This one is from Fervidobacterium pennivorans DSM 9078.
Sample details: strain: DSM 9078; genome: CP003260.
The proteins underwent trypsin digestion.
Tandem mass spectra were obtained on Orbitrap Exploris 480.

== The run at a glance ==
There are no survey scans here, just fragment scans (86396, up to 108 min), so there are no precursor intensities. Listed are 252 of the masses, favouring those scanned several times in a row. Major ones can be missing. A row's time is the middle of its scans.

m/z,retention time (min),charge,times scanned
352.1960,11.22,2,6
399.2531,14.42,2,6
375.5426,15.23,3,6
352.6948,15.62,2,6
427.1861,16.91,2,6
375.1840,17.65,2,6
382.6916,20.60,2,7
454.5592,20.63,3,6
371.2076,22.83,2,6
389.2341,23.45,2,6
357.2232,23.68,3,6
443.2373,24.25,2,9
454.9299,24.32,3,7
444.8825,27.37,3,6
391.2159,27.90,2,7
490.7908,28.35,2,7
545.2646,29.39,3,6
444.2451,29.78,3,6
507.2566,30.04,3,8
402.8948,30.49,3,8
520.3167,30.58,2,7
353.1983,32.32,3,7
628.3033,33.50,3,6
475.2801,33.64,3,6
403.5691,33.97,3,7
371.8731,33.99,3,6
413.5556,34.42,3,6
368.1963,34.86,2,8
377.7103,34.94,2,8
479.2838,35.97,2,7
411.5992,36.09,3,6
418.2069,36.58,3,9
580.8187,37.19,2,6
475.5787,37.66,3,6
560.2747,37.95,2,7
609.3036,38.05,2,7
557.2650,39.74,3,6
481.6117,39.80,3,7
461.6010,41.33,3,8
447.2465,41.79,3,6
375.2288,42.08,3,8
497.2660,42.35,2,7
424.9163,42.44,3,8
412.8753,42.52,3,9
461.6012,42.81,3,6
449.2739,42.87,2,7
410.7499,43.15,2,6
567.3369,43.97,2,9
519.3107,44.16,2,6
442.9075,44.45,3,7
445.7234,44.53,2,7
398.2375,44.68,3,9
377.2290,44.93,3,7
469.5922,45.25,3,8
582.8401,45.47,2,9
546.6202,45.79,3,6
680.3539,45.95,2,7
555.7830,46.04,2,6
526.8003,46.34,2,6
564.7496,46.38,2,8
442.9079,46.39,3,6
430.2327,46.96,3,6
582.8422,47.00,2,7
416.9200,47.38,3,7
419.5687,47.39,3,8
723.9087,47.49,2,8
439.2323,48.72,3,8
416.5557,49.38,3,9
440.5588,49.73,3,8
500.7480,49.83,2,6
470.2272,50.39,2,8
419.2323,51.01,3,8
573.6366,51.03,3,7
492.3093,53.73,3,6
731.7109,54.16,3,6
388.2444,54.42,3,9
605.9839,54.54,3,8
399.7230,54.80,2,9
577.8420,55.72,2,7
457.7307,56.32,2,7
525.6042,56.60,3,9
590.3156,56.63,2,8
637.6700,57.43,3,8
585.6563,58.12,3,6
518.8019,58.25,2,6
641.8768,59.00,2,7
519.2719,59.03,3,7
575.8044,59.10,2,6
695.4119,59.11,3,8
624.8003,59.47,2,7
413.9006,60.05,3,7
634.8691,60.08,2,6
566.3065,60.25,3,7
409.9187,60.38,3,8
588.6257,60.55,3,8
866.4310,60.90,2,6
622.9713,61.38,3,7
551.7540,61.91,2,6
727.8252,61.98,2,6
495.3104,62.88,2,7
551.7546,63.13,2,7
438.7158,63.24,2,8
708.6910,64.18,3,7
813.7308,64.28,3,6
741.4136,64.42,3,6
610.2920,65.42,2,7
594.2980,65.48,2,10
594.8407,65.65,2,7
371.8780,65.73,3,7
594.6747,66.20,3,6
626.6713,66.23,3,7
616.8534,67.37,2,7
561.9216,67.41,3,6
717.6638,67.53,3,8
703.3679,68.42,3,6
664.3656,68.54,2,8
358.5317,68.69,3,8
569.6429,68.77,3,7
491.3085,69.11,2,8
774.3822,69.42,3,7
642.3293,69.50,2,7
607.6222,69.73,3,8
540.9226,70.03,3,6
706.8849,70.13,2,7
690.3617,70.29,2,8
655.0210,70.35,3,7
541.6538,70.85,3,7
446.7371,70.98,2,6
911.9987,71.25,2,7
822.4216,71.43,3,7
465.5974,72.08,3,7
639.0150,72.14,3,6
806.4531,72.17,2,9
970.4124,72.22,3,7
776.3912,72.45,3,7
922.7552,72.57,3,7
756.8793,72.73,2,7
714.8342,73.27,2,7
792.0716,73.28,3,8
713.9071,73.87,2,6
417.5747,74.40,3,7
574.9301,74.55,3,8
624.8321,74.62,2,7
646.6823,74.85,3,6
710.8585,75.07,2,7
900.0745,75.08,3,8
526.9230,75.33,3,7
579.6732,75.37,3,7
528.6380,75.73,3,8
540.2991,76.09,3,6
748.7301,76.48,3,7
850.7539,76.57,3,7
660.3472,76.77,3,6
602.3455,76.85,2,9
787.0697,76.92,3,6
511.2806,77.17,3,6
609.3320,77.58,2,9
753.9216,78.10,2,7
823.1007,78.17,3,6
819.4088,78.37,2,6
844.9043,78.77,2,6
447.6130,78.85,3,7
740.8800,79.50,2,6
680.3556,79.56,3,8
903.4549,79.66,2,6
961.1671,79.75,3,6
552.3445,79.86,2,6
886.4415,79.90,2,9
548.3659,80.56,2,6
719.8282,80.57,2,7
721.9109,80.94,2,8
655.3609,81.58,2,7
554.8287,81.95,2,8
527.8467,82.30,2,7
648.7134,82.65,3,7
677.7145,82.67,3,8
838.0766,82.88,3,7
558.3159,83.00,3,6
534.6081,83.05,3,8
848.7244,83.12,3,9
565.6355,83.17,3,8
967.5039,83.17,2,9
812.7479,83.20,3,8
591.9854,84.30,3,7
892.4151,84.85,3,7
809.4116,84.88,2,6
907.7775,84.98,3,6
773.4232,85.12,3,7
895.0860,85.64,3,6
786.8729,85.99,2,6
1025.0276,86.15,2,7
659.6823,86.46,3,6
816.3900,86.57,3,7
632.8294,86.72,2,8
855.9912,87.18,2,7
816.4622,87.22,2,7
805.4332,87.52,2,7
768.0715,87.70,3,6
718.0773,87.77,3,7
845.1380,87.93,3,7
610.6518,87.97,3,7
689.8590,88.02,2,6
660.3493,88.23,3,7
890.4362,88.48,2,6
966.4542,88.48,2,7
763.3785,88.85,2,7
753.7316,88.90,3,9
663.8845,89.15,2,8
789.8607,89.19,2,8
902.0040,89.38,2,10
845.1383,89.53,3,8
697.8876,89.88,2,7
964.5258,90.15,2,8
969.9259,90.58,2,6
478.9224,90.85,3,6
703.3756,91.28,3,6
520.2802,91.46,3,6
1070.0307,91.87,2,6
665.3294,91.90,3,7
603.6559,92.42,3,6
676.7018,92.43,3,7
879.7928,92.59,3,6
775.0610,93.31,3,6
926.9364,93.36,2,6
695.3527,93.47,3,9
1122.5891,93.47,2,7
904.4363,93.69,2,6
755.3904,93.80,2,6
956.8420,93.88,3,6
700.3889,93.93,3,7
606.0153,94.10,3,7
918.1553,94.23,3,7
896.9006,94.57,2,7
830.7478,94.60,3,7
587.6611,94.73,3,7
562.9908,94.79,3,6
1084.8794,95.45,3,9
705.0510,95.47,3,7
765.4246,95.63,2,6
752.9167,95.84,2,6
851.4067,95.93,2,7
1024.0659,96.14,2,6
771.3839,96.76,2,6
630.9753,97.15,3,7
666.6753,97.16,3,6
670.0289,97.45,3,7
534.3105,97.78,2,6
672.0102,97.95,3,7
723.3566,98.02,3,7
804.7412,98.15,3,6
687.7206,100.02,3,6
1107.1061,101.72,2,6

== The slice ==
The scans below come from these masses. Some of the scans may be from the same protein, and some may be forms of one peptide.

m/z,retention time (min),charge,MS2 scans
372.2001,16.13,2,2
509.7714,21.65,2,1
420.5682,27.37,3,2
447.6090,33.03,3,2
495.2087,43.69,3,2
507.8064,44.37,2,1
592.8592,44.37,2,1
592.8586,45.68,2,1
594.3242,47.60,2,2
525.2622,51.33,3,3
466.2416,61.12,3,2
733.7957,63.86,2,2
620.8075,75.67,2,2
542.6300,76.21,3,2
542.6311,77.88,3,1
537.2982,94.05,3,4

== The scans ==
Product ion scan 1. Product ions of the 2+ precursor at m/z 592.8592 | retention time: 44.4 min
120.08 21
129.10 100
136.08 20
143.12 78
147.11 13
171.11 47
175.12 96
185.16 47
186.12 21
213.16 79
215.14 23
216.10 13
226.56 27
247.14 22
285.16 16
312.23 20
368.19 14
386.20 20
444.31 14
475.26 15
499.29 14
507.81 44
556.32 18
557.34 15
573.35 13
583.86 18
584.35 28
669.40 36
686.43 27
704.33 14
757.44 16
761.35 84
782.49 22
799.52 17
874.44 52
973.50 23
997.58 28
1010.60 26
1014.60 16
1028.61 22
Possible peptides:
  AVNTLLEIRR: 0.99
Labelled peaks:
120.08 21 none
129.10 100 none
136.08 20 none
143.12 78 a(2)
147.11 13 none
171.11 47 b(2)
175.12 96 y(1)
185.16 47 none
186.12 21 none
213.16 79 none
215.14 23 int TL
216.10 13 int NT
226.56 27 none
247.14 22 none
285.16 16 b(3)
312.23 20 none
368.19 14 b(4)-18
386.20 20 b(4)
444.31 14 y(3)
475.26 15 none
499.29 14 b(5)
507.81 44 y(8)^2
556.32 18 y(4)-17
557.34 15 y(9)^2
573.35 13 y(4)
583.86 18 p-18^2
584.35 28 p-17^2
669.40 36 y(5)-17
686.43 27 y(5)
704.33 14 none
757.44 16 none
761.35 84 none
782.49 22 y(6)-17
799.52 17 y(6)
874.44 52 none
973.50 23 none
997.58 28 y(8)-17
1010.60 26 b(9)
1014.60 16 y(8)
1028.61 22 none
Likely also present: VLVIGGGDGGSVR, charge 2, m/z 593.33; its peaks: b(2) 213.16, b(3) 312.23, y(5) 475.26, y(8) 704.33, y(9) 761.35, y(10) 874.44, y(11) 973.50

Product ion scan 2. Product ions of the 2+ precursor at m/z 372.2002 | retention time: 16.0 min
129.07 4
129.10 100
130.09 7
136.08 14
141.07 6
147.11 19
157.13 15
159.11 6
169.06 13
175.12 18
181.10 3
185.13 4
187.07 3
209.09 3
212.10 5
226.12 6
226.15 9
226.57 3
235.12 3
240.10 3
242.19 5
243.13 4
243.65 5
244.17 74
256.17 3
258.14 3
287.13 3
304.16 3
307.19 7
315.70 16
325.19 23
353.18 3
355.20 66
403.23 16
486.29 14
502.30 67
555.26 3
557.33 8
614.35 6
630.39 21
Possible peptides:
  EGAIEPK: 0.99
Labelled peaks:
129.07 4 none
129.10 100 y(1)-18
130.09 7 y(1)-17
136.08 14 none
141.07 6 none
147.11 19 y(1)
157.13 15 none
159.11 6 none
169.06 13 b(2)-18
175.12 18 none
181.10 3 none
185.13 4 none
187.07 3 b(2)
209.09 3 none
212.10 5 none
226.12 6 none
226.15 9 y(2)-18
226.57 3 none
235.12 3 none
240.10 3 b(3)-18
242.19 5 none
243.13 4 none
243.65 5 y(4)^2
244.17 74 y(2)
256.17 3 none
258.14 3 none
287.13 3 none
304.16 3 none
307.19 7 none
315.70 16 none
325.19 23 none
353.18 3 b(4)-18
355.20 66 y(3)-18
403.23 16 none
486.29 14 y(4)
502.30 67 none
555.26 3 none
557.33 8 y(5)
614.35 6 y(6)
630.39 21 none

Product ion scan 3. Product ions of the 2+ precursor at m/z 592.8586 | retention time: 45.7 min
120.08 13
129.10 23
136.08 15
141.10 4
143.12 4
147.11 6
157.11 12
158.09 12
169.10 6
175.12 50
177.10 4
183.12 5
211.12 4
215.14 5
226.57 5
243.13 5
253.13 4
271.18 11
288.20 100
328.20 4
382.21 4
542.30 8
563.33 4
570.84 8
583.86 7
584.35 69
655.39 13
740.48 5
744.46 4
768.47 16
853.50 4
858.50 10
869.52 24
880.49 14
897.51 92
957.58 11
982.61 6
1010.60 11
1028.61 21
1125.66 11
Possible peptides:
  RAVNTLLEIR: 0.99
Labelled peaks:
120.08 13 none
129.10 23 none
136.08 15 none
141.10 4 none
143.12 4 none
147.11 6 none
157.11 12 y(1)-18
158.09 12 y(1)-17
169.10 6 none
175.12 50 y(1)
177.10 4 none
183.12 5 none
211.12 4 b(2)-17
215.14 5 int TL
226.57 5 none
243.13 5 int LE
253.13 4 none
271.18 11 y(2)-17
288.20 100 y(2)
328.20 4 b(6)^2
382.21 4 none
542.30 8 b(5)
563.33 4 none
570.84 8 none
583.86 7 p-18^2
584.35 69 p-17^2
655.39 13 b(6)
740.48 5 a(7)
744.46 4 y(6)
768.47 16 b(7)
853.50 4 none
858.50 10 y(7)
869.52 24 a(8)
880.49 14 b(8)-17
897.51 92 b(8)
957.58 11 y(8)
982.61 6 a(9)
1010.60 11 b(9)
1028.61 21 y(9)
1125.66 11 none

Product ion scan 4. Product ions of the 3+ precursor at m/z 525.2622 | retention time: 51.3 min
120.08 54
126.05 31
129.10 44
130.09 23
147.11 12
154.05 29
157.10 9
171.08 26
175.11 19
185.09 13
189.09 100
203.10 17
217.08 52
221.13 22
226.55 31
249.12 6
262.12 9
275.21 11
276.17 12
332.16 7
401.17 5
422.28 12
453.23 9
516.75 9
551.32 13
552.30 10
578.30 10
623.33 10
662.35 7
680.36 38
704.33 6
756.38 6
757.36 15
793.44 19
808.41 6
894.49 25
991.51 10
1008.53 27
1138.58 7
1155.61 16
Possible peptides:
  SETTFNTLEEFKK: 0.99
Labelled peaks:
120.08 54 imm(F)
126.05 31 none
129.10 44 y(1)-18
130.09 23 y(1)-17
147.11 12 y(1)
154.05 29 none
157.10 9 none
171.08 26 none
175.11 19 int TT-28
185.09 13 int TT-18
189.09 100 a(2)
203.10 17 int TT
217.08 52 b(2)
221.13 22 int TF-28
226.55 31 none
249.12 6 int TF
262.12 9 int FN
275.21 11 y(2)
276.17 12 int FK
332.16 7 none
401.17 5 b(4)-18
422.28 12 y(3)
453.23 9 none
516.75 9 none
551.32 13 y(4)
552.30 10 none
578.30 10 y(9)^2
623.33 10 none
662.35 7 y(5)-18
680.36 38 y(5)
704.33 6 none
756.38 6 none
757.36 15 none
793.44 19 y(6)
808.41 6 none
894.49 25 y(7)
991.51 10 y(8)-17
1008.53 27 y(8)
1138.58 7 y(9)-17
1155.61 16 y(9)

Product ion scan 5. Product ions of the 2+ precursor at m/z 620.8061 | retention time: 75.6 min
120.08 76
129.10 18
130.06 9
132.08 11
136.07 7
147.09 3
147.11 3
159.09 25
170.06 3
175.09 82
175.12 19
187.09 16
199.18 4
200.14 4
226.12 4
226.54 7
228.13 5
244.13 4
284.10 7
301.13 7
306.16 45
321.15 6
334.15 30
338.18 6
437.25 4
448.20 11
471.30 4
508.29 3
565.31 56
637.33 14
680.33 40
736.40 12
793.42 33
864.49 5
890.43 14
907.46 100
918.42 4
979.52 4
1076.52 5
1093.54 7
Possible peptides:
  FWNLDGAVYR: 0.99
Labelled peaks:
120.08 76 imm(F)
129.10 18 none
130.06 9 none
132.08 11 none
136.07 7 imm(Y)
147.09 3 none
147.11 3 none
159.09 25 imm(W)
170.06 3 none
175.09 82 none
175.12 19 y(1)
187.09 16 none
199.18 4 none
200.14 4 int NL-28
226.12 4 none
226.54 7 none
228.13 5 int NL
244.13 4 none
284.10 7 none
301.13 7 int WN
306.16 45 a(2)
321.15 6 y(2)-17
334.15 30 b(2)
338.18 6 y(2)
437.25 4 y(3)
448.20 11 b(3)
471.30 4 none
508.29 3 y(4)
565.31 56 y(5)
637.33 14 none
680.33 40 y(6)
736.40 12 none
793.42 33 y(7)
864.49 5 none
890.43 14 y(8)-17
907.46 100 y(8)
918.42 4 none
979.52 4 none
1076.52 5 y(9)-17
1093.54 7 y(9)

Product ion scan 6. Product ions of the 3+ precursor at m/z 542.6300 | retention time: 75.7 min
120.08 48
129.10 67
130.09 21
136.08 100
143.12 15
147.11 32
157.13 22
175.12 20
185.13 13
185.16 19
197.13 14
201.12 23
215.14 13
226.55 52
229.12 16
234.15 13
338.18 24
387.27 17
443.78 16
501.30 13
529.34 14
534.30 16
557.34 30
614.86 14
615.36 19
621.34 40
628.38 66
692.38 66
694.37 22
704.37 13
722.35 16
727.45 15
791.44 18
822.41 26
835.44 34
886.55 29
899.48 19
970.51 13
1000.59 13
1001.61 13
Possible peptides:
  YKELMGLVASM[Oxidation]VLR: 0.98
Labelled peaks:
120.08 48 none
129.10 67 none
130.09 21 none
136.08 100 imm(Y)
143.12 15 none
147.11 32 none
157.13 22 none
175.12 20 y(1)
185.13 13 none
185.16 19 none
197.13 14 none
201.12 23 none
215.14 13 none
226.55 52 none
229.12 16 none
234.15 13 none
338.18 24 none
387.27 17 y(3)
443.78 16 none
501.30 13 none
529.34 14 none
534.30 16 y(4)
557.34 30 y(5)-64
614.86 14 none
615.36 19 none
621.34 40 y(5)
628.38 66 y(6)-64
692.38 66 y(6)
694.37 22 none
704.37 13 none
722.35 16 b(6)
727.45 15 y(7)-64
791.44 18 y(7)
822.41 26 none
835.44 34 b(7)
886.55 29 none
899.48 19 none
970.51 13 none
1000.59 13 none
1001.61 13 none

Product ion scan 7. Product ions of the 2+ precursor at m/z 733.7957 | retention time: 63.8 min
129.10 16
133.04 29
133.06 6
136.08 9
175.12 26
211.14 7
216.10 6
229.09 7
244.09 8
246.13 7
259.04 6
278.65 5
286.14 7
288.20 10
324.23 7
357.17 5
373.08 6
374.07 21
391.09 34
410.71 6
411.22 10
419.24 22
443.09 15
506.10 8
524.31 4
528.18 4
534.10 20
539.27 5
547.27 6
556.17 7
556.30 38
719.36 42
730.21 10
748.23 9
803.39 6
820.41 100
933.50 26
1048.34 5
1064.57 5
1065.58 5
Possible peptides:
  C[Pyro-carbamidomethyl]DDC[Carbamidomethyl]ITYHMIR: 0.75
  anything else: 0.25
Labelled peaks:
129.10 16 none
133.04 29 imm(C(cam))
133.06 6 none
136.08 9 imm(Y)
175.12 26 y(1)
211.14 7 none
216.10 6 none
229.09 7 none
244.09 8 none
246.13 7 none
259.04 6 b(2)
278.65 5 none
286.14 7 none
288.20 10 y(2)
324.23 7 none
357.17 5 none
373.08 6 none
374.07 21 b(3)
391.09 34 int DDC[Carbamidomethyl]
410.71 6 y(6)^2
411.22 10 none
419.24 22 y(3)
443.09 15 none
506.10 8 a(4)
524.31 4 none
528.18 4 none
534.10 20 b(4)
539.27 5 y(4)-17
547.27 6 y(8)^2
556.17 7 none
556.30 38 y(4)
719.36 42 y(5)
730.21 10 b(6)-18
748.23 9 b(6)
803.39 6 y(6)-17
820.41 100 y(6)
933.50 26 y(7)
1048.34 5 b(8)
1064.57 5 none
1065.58 5 none

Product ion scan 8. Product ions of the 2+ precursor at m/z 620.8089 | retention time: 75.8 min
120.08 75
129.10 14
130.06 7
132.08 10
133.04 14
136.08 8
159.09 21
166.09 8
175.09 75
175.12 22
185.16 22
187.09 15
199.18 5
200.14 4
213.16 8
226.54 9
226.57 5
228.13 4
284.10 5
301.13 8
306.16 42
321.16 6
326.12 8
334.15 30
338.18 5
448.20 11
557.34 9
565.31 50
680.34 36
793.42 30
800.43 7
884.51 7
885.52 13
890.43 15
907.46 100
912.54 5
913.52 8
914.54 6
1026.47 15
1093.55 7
Same precursor as scan 5 and at about the same time. Recurring here: that scan's b(3), y(1), y(2), y(5), y(6), y(7), y(8) and y(9).
Possible peptides:
  FWNLDGAVYR: 0.99
Labelled peaks:
120.08 75 imm(F)
129.10 14 none
130.06 7 none
132.08 10 none
133.04 14 none
136.08 8 imm(Y)
159.09 21 imm(W)
166.09 8 none
175.09 75 none
175.12 22 y(1)
185.16 22 none
187.09 15 none
199.18 5 none
200.14 4 int NL-28
213.16 8 none
226.54 9 none
226.57 5 none
228.13 4 int NL
284.10 5 none
301.13 8 int WN
306.16 42 a(2)
321.16 6 y(2)-17
326.12 8 none
334.15 30 b(2)
338.18 5 y(2)
448.20 11 b(3)
557.34 9 none
565.31 50 y(5)
680.34 36 y(6)
793.42 30 y(7)
800.43 7 none
884.51 7 none
885.52 13 none
890.43 15 y(8)-17
907.46 100 y(8)
912.54 5 none
913.52 8 none
914.54 6 none
1026.47 15 none
1093.55 7 y(9)

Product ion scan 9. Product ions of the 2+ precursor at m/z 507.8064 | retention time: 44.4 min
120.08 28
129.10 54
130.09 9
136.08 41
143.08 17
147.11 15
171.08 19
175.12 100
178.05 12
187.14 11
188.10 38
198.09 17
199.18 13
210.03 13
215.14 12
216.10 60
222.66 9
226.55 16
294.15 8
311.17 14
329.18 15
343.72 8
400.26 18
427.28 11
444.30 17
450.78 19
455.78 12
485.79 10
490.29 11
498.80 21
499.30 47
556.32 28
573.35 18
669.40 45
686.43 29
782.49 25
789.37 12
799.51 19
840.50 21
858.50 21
Against scan 1, the neutral mass is about 170.11 Da lighter. Recurring here: scan 1's y(1), y(3), y(4), y(5) and y(6). Shifted by that mass: that scan's b(4) to 216.10 (b(2) here), b(5) to 329.18 (b(3) here), b(9) to 840.50 (b(7) here).
Possible peptides:
  NTLLEIRR: 0.99
Labelled peaks:
120.08 28 none
129.10 54 none
130.09 9 none
136.08 41 none
143.08 17 none
147.11 15 none
171.08 19 none
175.12 100 y(1)
178.05 12 none
187.14 11 int TL-28
188.10 38 a(2)
198.09 17 b(2)-18
199.18 13 none
210.03 13 none
215.14 12 int TL
216.10 60 b(2)
222.66 9 none
226.55 16 none
294.15 8 none
311.17 14 b(3)-18
329.18 15 b(3)
343.72 8 y(5)^2
400.26 18 y(6)^2
427.28 11 y(3)-17
444.30 17 y(3)
450.78 19 y(7)^2
455.78 12 none
485.79 10 none
490.29 11 none
498.80 21 p-18^2
499.30 47 p-17^2
556.32 28 y(4)-17
573.35 18 y(4)
669.40 45 y(5)-17
686.43 29 y(5)
782.49 25 y(6)-17
789.37 12 none
799.51 19 y(6)
840.50 21 b(7)
858.50 21 none

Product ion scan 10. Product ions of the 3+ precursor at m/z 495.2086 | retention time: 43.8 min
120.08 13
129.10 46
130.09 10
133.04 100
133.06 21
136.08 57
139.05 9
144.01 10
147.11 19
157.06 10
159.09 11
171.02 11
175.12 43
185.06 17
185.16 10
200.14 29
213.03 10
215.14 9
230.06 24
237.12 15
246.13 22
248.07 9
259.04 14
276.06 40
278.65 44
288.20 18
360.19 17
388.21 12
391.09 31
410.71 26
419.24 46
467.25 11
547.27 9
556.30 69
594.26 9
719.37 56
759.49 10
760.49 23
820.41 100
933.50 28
Possible peptides:
  C[Carbamidomethyl]DDC[Carbamidomethyl]ITYHMIR: 0.99
Labelled peaks:
120.08 13 none
129.10 46 none
130.09 10 none
133.04 100 a(1)
133.06 21 none
136.08 57 imm(Y)
139.05 9 none
144.01 10 none
147.11 19 none
157.06 10 none
159.09 11 none
171.02 11 none
175.12 43 y(1)
185.06 17 none
185.16 10 none
200.14 29 none
213.03 10 none
215.14 9 int IT
230.06 24 none
237.12 15 none
246.13 22 none
248.07 9 none
259.04 14 none
276.06 40 b(2)
278.65 44 y(4)^2
288.20 18 y(2)
360.19 17 y(5)^2
388.21 12 none
391.09 31 b(3)
410.71 26 y(6)^2
419.24 46 y(3)
467.25 11 y(7)^2
547.27 9 y(8)^2
556.30 69 y(4)
594.26 9 none
719.37 56 y(5)
759.49 10 none
760.49 23 none
820.41 100 y(6)
933.50 28 y(7)

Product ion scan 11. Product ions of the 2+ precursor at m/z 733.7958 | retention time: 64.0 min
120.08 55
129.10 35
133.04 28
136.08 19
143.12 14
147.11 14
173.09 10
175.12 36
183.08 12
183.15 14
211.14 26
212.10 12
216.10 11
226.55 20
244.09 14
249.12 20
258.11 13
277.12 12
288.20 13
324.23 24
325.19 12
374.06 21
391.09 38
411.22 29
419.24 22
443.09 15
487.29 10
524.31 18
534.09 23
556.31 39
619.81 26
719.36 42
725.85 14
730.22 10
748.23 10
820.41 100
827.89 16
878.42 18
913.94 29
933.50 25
Relative to scan 10, the neutral mass is about 17.03 Da lighter. Shared peaks include scan 10's y(1), y(2), y(3), y(4), y(5), y(6) and y(7). Moved by the same mass: scan 10's b(3) to 374.06.
Possible peptides:
  C[Pyro-carbamidomethyl]DDC[Carbamidomethyl]ITYHMIR: 0.70
  anything else: 0.30
Labelled peaks:
120.08 55 none
129.10 35 none
133.04 28 imm(C(cam))
136.08 19 imm(Y)
143.12 14 none
147.11 14 none
173.09 10 none
175.12 36 y(1)
183.08 12 none
183.15 14 none
211.14 26 none
212.10 12 none
216.10 11 none
226.55 20 none
244.09 14 none
249.12 20 none
258.11 13 none
277.12 12 none
288.20 13 y(2)
324.23 24 none
325.19 12 none
374.06 21 b(3)
391.09 38 int DDC[Carbamidomethyl]
411.22 29 none
419.24 22 y(3)
443.09 15 none
487.29 10 none
524.31 18 none
534.09 23 b(4)
556.31 39 y(4)
619.81 26 none
719.36 42 y(5)
725.85 14 none
730.22 10 b(6)-18
748.23 10 b(6)
820.41 100 y(6)
827.89 16 none
878.42 18 none
913.94 29 none
933.50 25 y(7)

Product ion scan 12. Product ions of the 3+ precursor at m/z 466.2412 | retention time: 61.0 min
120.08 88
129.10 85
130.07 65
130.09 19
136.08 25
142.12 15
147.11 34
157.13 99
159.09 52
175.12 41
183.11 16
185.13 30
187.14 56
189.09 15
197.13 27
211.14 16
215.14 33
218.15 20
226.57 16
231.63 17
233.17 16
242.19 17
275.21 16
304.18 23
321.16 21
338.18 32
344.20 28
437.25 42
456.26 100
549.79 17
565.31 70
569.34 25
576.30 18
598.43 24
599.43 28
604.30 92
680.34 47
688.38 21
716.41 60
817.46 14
Compared with scan 8, the neutral mass is about 156.10 Da heavier. Recurring here: that scan's y(1), y(2), y(5) and y(6). Moved by the same mass: that scan's b(3) to 604.30 (b(4) here).
Possible peptides:
  RFWNLDGAVYR: 0.99
Labelled peaks:
120.08 88 imm(F)
129.10 85 none
130.07 65 none
130.09 19 none
136.08 25 imm(Y)
142.12 15 none
147.11 34 none
157.13 99 none
159.09 52 imm(W)
175.12 41 y(1)
183.11 16 none
185.13 30 none
187.14 56 none
189.09 15 none
197.13 27 none
211.14 16 none
215.14 33 none
218.15 20 none
226.57 16 none
231.63 17 none
233.17 16 none
242.19 17 none
275.21 16 none
304.18 23 b(2)
321.16 21 y(2)-17
338.18 32 y(2)
344.20 28 none
437.25 42 y(3)
456.26 100 none
549.79 17 none
565.31 70 y(5)
569.34 25 none
576.30 18 a(4)
598.43 24 none
599.43 28 none
604.30 92 b(4)
680.34 47 y(6)
688.38 21 none
716.41 60 none
817.46 14 none

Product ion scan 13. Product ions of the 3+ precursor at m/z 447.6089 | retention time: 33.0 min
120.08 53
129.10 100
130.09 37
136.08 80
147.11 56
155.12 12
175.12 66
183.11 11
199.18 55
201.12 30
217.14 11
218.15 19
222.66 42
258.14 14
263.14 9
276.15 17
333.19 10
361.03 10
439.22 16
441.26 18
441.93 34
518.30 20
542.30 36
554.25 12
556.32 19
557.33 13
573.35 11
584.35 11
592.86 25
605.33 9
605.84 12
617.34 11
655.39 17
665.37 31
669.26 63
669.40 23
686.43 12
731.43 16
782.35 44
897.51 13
Against scan 1, the neutral mass is about 156.10 Da heavier. Recurring here: that scan's y(1), y(4) and y(5). Moved by the same mass: scan 1's b(3) to 441.26 (b(4) here), b(4) to 542.30 (b(5) here), b(5) to 655.39 (b(6) here).
Possible peptides:
  RAVNTLLEIRR: 0.99
Labelled peaks:
120.08 53 none
129.10 100 none
130.09 37 none
136.08 80 none
147.11 56 none
155.12 12 none
175.12 66 y(1)
183.11 11 none
199.18 55 none
201.12 30 none
217.14 11 none
218.15 19 none
222.66 42 y(3)^2
258.14 14 none
263.14 9 b(5)-17^2
276.15 17 none
333.19 10 none
361.03 10 none
439.22 16 none
441.26 18 b(4)
441.93 34 p-17^3
518.30 20 none
542.30 36 b(5)
554.25 12 none
556.32 19 y(4)-17
557.33 13 none
573.35 11 y(4)
584.35 11 none
592.86 25 y(10)^2
605.33 9 none
605.84 12 none
617.34 11 none
655.39 17 b(6)
665.37 31 none
669.26 63 none
669.40 23 none
686.43 12 y(5)
731.43 16 none
782.35 44 none
897.51 13 b(8)

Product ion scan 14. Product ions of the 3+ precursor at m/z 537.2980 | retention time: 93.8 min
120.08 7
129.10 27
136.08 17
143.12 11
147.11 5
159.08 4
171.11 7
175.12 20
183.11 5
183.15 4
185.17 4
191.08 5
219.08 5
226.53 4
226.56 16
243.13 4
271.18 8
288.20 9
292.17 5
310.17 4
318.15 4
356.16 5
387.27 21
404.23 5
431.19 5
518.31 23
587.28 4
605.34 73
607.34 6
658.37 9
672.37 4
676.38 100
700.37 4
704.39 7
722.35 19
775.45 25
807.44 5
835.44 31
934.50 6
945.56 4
Relative to scan 6, the neutral mass is about 16.00 Da lighter. Shared peaks include scan 6's b(6), b(7), y(1) and y(3). Shifted by that mass: scan 6's y(4) to 518.31, y(5) to 605.34, y(6) to 676.38, y(7) to 775.45.
Possible peptides:
  YKELMGLVASMVLR: 0.98
Labelled peaks:
120.08 7 none
129.10 27 none
136.08 17 imm(Y)
143.12 11 int GL-28
147.11 5 none
159.08 4 int AS
171.11 7 int GL
175.12 20 y(1)
183.11 5 none
183.15 4 none
185.17 4 none
191.08 5 int SM-28
219.08 5 int SM
226.53 4 none
226.56 16 none
243.13 4 int EL
271.18 8 y(2)-17
288.20 9 y(2)
292.17 5 b(2)
310.17 4 none
318.15 4 int SMV
356.16 5 none
387.27 21 y(3)
404.23 5 none
431.19 5 none
518.31 23 y(4)
587.28 4 none
605.34 73 y(5)
607.34 6 none
658.37 9 y(6)-18
672.37 4 none
676.38 100 y(6)
700.37 4 none
704.39 7 none
722.35 19 b(6)
775.45 25 y(7)
807.44 5 a(7)
835.44 31 b(7)
934.50 6 b(8)
945.56 4 y(9)

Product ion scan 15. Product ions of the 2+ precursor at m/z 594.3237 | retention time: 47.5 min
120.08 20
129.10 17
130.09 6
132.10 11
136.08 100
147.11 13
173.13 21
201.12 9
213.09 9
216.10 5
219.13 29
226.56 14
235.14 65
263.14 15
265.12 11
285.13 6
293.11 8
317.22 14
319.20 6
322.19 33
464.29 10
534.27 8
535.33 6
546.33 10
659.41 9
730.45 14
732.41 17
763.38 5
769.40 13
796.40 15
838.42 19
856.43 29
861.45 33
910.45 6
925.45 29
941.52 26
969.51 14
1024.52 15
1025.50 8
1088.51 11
Possible peptides:
  RLQANGESISI: 0.90
Labelled peaks:
120.08 20 none
129.10 17 none
130.09 6 none
132.10 11 y(1)
136.08 100 none
147.11 13 none
173.13 21 none
201.12 9 y(2)-18
213.09 9 none
216.10 5 none
219.13 29 y(2)
226.56 14 none
235.14 65 none
263.14 15 none
265.12 11 none
285.13 6 none
293.11 8 none
317.22 14 none
319.20 6 none
322.19 33 none
464.29 10 none
534.27 8 none
535.33 6 none
546.33 10 none
659.41 9 none
730.45 14 none
732.41 17 none
763.38 5 none
769.40 13 b(7)
796.40 15 none
838.42 19 b(8)-18
856.43 29 b(8)
861.45 33 none
910.45 6 none
925.45 29 none
941.52 26 a(9)
969.51 14 b(9)
1024.52 15 none
1025.50 8 none
1088.51 11 none

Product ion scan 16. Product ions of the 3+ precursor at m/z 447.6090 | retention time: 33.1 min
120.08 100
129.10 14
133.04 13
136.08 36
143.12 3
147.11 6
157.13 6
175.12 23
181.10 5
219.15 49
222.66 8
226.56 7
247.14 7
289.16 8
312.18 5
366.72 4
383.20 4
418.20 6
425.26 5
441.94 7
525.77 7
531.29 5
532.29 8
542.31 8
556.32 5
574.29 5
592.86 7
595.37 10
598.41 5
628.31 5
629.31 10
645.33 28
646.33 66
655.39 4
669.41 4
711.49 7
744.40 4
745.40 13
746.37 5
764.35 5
Same precursor as scan 13 and at about the same time. Shared peaks include scan 13's b(5), b(6), y(1), y(3)^2 and y(10)^2.
Possible peptides:
  RAVNTLLEIRR: 0.90
Labelled peaks:
120.08 100 none
129.10 14 none
133.04 13 none
136.08 36 none
143.12 3 none
147.11 6 none
157.13 6 none
175.12 23 y(1)
181.10 5 none
219.15 49 none
222.66 8 y(3)^2
226.56 7 none
247.14 7 none
289.16 8 none
312.18 5 none
366.72 4 none
383.20 4 none
418.20 6 none
425.26 5 none
441.94 7 p-17^3
525.77 7 none
531.29 5 none
532.29 8 none
542.31 8 b(5)
556.32 5 y(4)-17
574.29 5 none
592.86 7 y(10)^2
595.37 10 none
598.41 5 none
628.31 5 none
629.31 10 none
645.33 28 none
646.33 66 none
655.39 4 b(6)
669.41 4 y(5)-17
711.49 7 none
744.40 4 none
745.40 13 none
746.37 5 none
764.35 5 none
Likely also present: FVNLENR, charge 2, m/z 446.24; its peaks: b(2) 247.14, y(2) 289.16, y(3) 418.20, y(4) 531.29, y(5) 645.33, y(6) 744.40

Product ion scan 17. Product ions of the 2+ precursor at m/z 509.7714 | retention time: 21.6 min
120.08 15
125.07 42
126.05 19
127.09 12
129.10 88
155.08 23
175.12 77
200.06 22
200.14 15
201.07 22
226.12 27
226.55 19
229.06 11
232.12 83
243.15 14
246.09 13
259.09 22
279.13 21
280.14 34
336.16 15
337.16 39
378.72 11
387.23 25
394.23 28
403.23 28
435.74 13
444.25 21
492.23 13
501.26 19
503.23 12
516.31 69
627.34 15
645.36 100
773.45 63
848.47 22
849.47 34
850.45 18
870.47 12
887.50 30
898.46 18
Possible peptides:
  MNKEILDR: 0.99
Labelled peaks:
120.08 15 none
125.07 42 none
126.05 19 none
127.09 12 none
129.10 88 none
155.08 23 none
175.12 77 y(1)
200.06 22 none
200.14 15 none
201.07 22 none
226.12 27 none
226.55 19 none
229.06 11 b(2)-17
232.12 83 none
243.15 14 int NK
246.09 13 b(2)
259.09 22 none
279.13 21 none
280.14 34 none
336.16 15 none
337.16 39 none
378.72 11 y(6)-17^2
387.23 25 y(6)^2
394.23 28 none
403.23 28 y(3)
435.74 13 y(7)-17^2
444.25 21 y(7)^2
492.23 13 none
501.26 19 p-17^2
503.23 12 b(4)
516.31 69 y(4)
627.34 15 y(5)-18
645.36 100 y(5)
773.45 63 y(6)
848.47 22 none
849.47 34 none
850.45 18 none
870.47 12 y(7)-17
887.50 30 y(7)
898.46 18 none

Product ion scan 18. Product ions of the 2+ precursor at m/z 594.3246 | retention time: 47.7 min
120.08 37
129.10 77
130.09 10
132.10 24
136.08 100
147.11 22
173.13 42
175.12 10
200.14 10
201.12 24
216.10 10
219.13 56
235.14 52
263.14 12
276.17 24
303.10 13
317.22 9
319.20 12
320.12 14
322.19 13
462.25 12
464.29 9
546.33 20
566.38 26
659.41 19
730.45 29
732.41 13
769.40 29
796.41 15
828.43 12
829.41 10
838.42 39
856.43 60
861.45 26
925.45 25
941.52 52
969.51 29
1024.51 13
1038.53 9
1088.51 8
Same precursor as scan 15 and at about the same time. Recurring here: that scan's b(7), b(8), b(9), y(1) and y(2).
Possible peptides:
  RLQANGESISI: 0.90
Labelled peaks:
120.08 37 none
129.10 77 none
130.09 10 none
132.10 24 y(1)
136.08 100 none
147.11 22 none
173.13 42 none
175.12 10 none
200.14 10 none
201.12 24 y(2)-18
216.10 10 none
219.13 56 y(2)
235.14 52 none
263.14 12 none
276.17 24 none
303.10 13 none
317.22 9 none
319.20 12 none
320.12 14 none
322.19 13 none
462.25 12 none
464.29 9 none
546.33 20 none
566.38 26 none
659.41 19 none
730.45 29 none
732.41 13 none
769.40 29 b(7)
796.41 15 none
828.43 12 a(8)
829.41 10 none
838.42 39 b(8)-18
856.43 60 b(8)
861.45 26 none
925.45 25 none
941.52 52 a(9)
969.51 29 b(9)
1024.51 13 none
1038.53 9 b(10)-18
1088.51 8 none
Likely also present: GATNLAIGAVTAK, charge 2, m/z 593.85; its peaks: y(1) 147.11, y(3) 319.20, y(6) 546.33, y(7) 659.41, y(8) 730.45

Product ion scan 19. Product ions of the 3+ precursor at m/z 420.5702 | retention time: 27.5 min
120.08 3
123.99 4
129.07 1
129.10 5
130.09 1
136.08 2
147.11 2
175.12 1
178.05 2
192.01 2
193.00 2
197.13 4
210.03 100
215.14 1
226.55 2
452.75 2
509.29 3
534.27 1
Possible peptides:
  EILDRGTINTK: 0.90
Labelled peaks:
120.08 3 none
123.99 4 none
129.07 1 none
129.10 5 y(1)-18
130.09 1 y(1)-17
136.08 2 none
147.11 2 y(1)
175.12 1 none
178.05 2 none
192.01 2 none
193.00 2 none
197.13 4 none
210.03 100 none
215.14 1 a(2)
226.55 2 none
452.75 2 y(8)^2
509.29 3 y(9)^2
534.27 1 none

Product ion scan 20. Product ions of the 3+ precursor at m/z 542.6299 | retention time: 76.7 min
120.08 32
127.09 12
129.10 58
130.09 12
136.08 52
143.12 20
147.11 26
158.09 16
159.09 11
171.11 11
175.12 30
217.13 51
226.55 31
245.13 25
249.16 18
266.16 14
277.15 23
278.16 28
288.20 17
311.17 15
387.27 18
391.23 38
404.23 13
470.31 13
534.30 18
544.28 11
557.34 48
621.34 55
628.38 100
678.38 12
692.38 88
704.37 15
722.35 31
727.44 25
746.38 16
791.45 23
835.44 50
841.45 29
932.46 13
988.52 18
The same precursor as scan 6. The peaks in common include scan 6's b(6), b(7), y(1), y(3), y(4), y(5), y(6) and y(7).
Possible peptides:
  YKELMGLVASM[Oxidation]VLR: 0.98
Labelled peaks:
120.08 32 none
127.09 12 none
129.10 58 none
130.09 12 none
136.08 52 imm(Y)
143.12 20 none
147.11 26 none
158.09 16 y(1)-17
159.09 11 none
171.11 11 none
175.12 30 y(1)
217.13 51 none
226.55 31 none
245.13 25 none
249.16 18 none
266.16 14 none
277.15 23 none
278.16 28 none
288.20 17 y(2)
311.17 15 y(5)^2
387.27 18 y(3)
391.23 38 none
404.23 13 none
470.31 13 y(4)-64
534.30 18 y(4)
544.28 11 none
557.34 48 y(5)-64
621.34 55 y(5)
628.38 100 y(6)-64
678.38 12 none
692.38 88 y(6)
704.37 15 none
722.35 31 b(6)
727.44 25 y(7)-64
746.38 16 none
791.45 23 y(7)
835.44 50 b(7)
841.45 29 none
932.46 13 none
988.52 18 b(9)-17

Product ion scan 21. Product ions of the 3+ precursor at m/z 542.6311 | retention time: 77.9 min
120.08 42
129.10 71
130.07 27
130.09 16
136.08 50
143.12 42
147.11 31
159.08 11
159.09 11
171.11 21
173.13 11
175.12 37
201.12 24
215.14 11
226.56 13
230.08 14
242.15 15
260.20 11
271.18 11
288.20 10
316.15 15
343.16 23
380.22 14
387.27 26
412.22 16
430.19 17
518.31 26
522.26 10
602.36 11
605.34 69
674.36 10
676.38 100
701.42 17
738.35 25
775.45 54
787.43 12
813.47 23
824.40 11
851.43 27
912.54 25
The same precursor as scan 20. A modification may sit on another residue here, which would move the fragments between the two sites. The peaks in common include that scan's y(1), y(2) and y(3).
Possible peptides:
  YKELM[Oxidation]GLVASMVLR: 0.98
Labelled peaks:
120.08 42 none
129.10 71 none
130.07 27 none
130.09 16 none
136.08 50 imm(Y)
143.12 42 int GL-28
147.11 31 none
159.08 11 int AS
159.09 11 none
171.11 21 int GL
173.13 11 none
175.12 37 y(1)
201.12 24 none
215.14 11 none
226.56 13 none
230.08 14 none
242.15 15 none
260.20 11 none
271.18 11 y(2)-17
288.20 10 y(2)
316.15 15 none
343.16 23 none
380.22 14 none
387.27 26 y(3)
412.22 16 none
430.19 17 none
518.31 26 y(4)
522.26 10 none
602.36 11 none
605.34 69 y(5)
674.36 10 none
676.38 100 y(6)
701.42 17 none
738.35 25 b(6)
775.45 54 y(7)
787.43 12 b(7)-64
813.47 23 none
824.40 11 none
851.43 27 b(7)
912.54 25 none

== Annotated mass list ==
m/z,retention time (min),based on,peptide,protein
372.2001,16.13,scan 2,EGAIEPK,"Uncharacterized protein, gamma-carboxymuconolactone decarboxylase subunit like protein (H9UAM4)"
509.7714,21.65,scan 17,MNKEILDR,"Uncharacterized protein, gamma-carboxymuconolactone decarboxylase subunit like protein (H9UAM4)"
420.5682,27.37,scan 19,EILDRGTINTK,"Uncharacterized protein, gamma-carboxymuconolactone decarboxylase subunit like protein (H9UAM4)"
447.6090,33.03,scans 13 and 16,RAVNTLLEIRR,"Uncharacterized protein, gamma-carboxymuconolactone decarboxylase subunit like protein (H9UAM4)"
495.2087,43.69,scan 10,C[Carbamidomethyl]DDC[Carbamidomethyl]ITYHMIR,"Uncharacterized protein, gamma-carboxymuconolactone decarboxylase subunit like protein (H9UAM4)"
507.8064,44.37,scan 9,NTLLEIRR,"Uncharacterized protein, gamma-carboxymuconolactone decarboxylase subunit like protein (H9UAM4)"
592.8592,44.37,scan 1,AVNTLLEIRR,"Uncharacterized protein, gamma-carboxymuconolactone decarboxylase subunit like protein (H9UAM4)"
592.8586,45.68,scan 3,RAVNTLLEIR,"Uncharacterized protein, gamma-carboxymuconolactone decarboxylase subunit like protein (H9UAM4)"
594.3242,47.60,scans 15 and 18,RLQANGESISI,"Uncharacterized protein, gamma-carboxymuconolactone decarboxylase subunit like protein (H9UAM4)"
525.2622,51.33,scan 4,SETTFNTLEEFKK,"Uncharacterized protein, gamma-carboxymuconolactone decarboxylase subunit like protein (H9UAM4)"
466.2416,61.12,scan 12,RFWNLDGAVYR,"Uncharacterized protein, gamma-carboxymuconolactone decarboxylase subunit like protein (H9UAM4)"
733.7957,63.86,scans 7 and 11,C[Pyro-carbamidomethyl]DDC[Carbamidomethyl]ITYHMIR (uncertain),"Uncharacterized protein, gamma-carboxymuconolactone decarboxylase subunit like protein (H9UAM4), if the peptide is right"
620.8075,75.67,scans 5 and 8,FWNLDGAVYR,"Uncharacterized protein, gamma-carboxymuconolactone decarboxylase subunit like protein (H9UAM4)"
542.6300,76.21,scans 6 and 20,YKELMGLVASM[Oxidation]VLR,"Uncharacterized protein, gamma-carboxymuconolactone decarboxylase subunit like protein (H9UAM4)"
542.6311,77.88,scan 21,YKELM[Oxidation]GLVASMVLR,"Uncharacterized protein, gamma-carboxymuconolactone decarboxylase subunit like protein (H9UAM4)"
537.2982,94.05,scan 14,YKELMGLVASMVLR,"Uncharacterized protein, gamma-carboxymuconolactone decarboxylase subunit like protein (H9UAM4)"

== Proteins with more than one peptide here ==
- Scans 1, 2, 3, 4, 5, 6, 8, 9, 10, 12, 13, 14, 15, 16, 17, 18, 19, 20 and 21: 13 peptides of Uncharacterized protein, gamma-carboxymuconolactone decarboxylase subunit like protein (Ferpe_0427, H9UAM4). These scans cover residues 2-14, 19-75 and 107-127 of its 127 residues. Scans 7 and 11 may belong here too.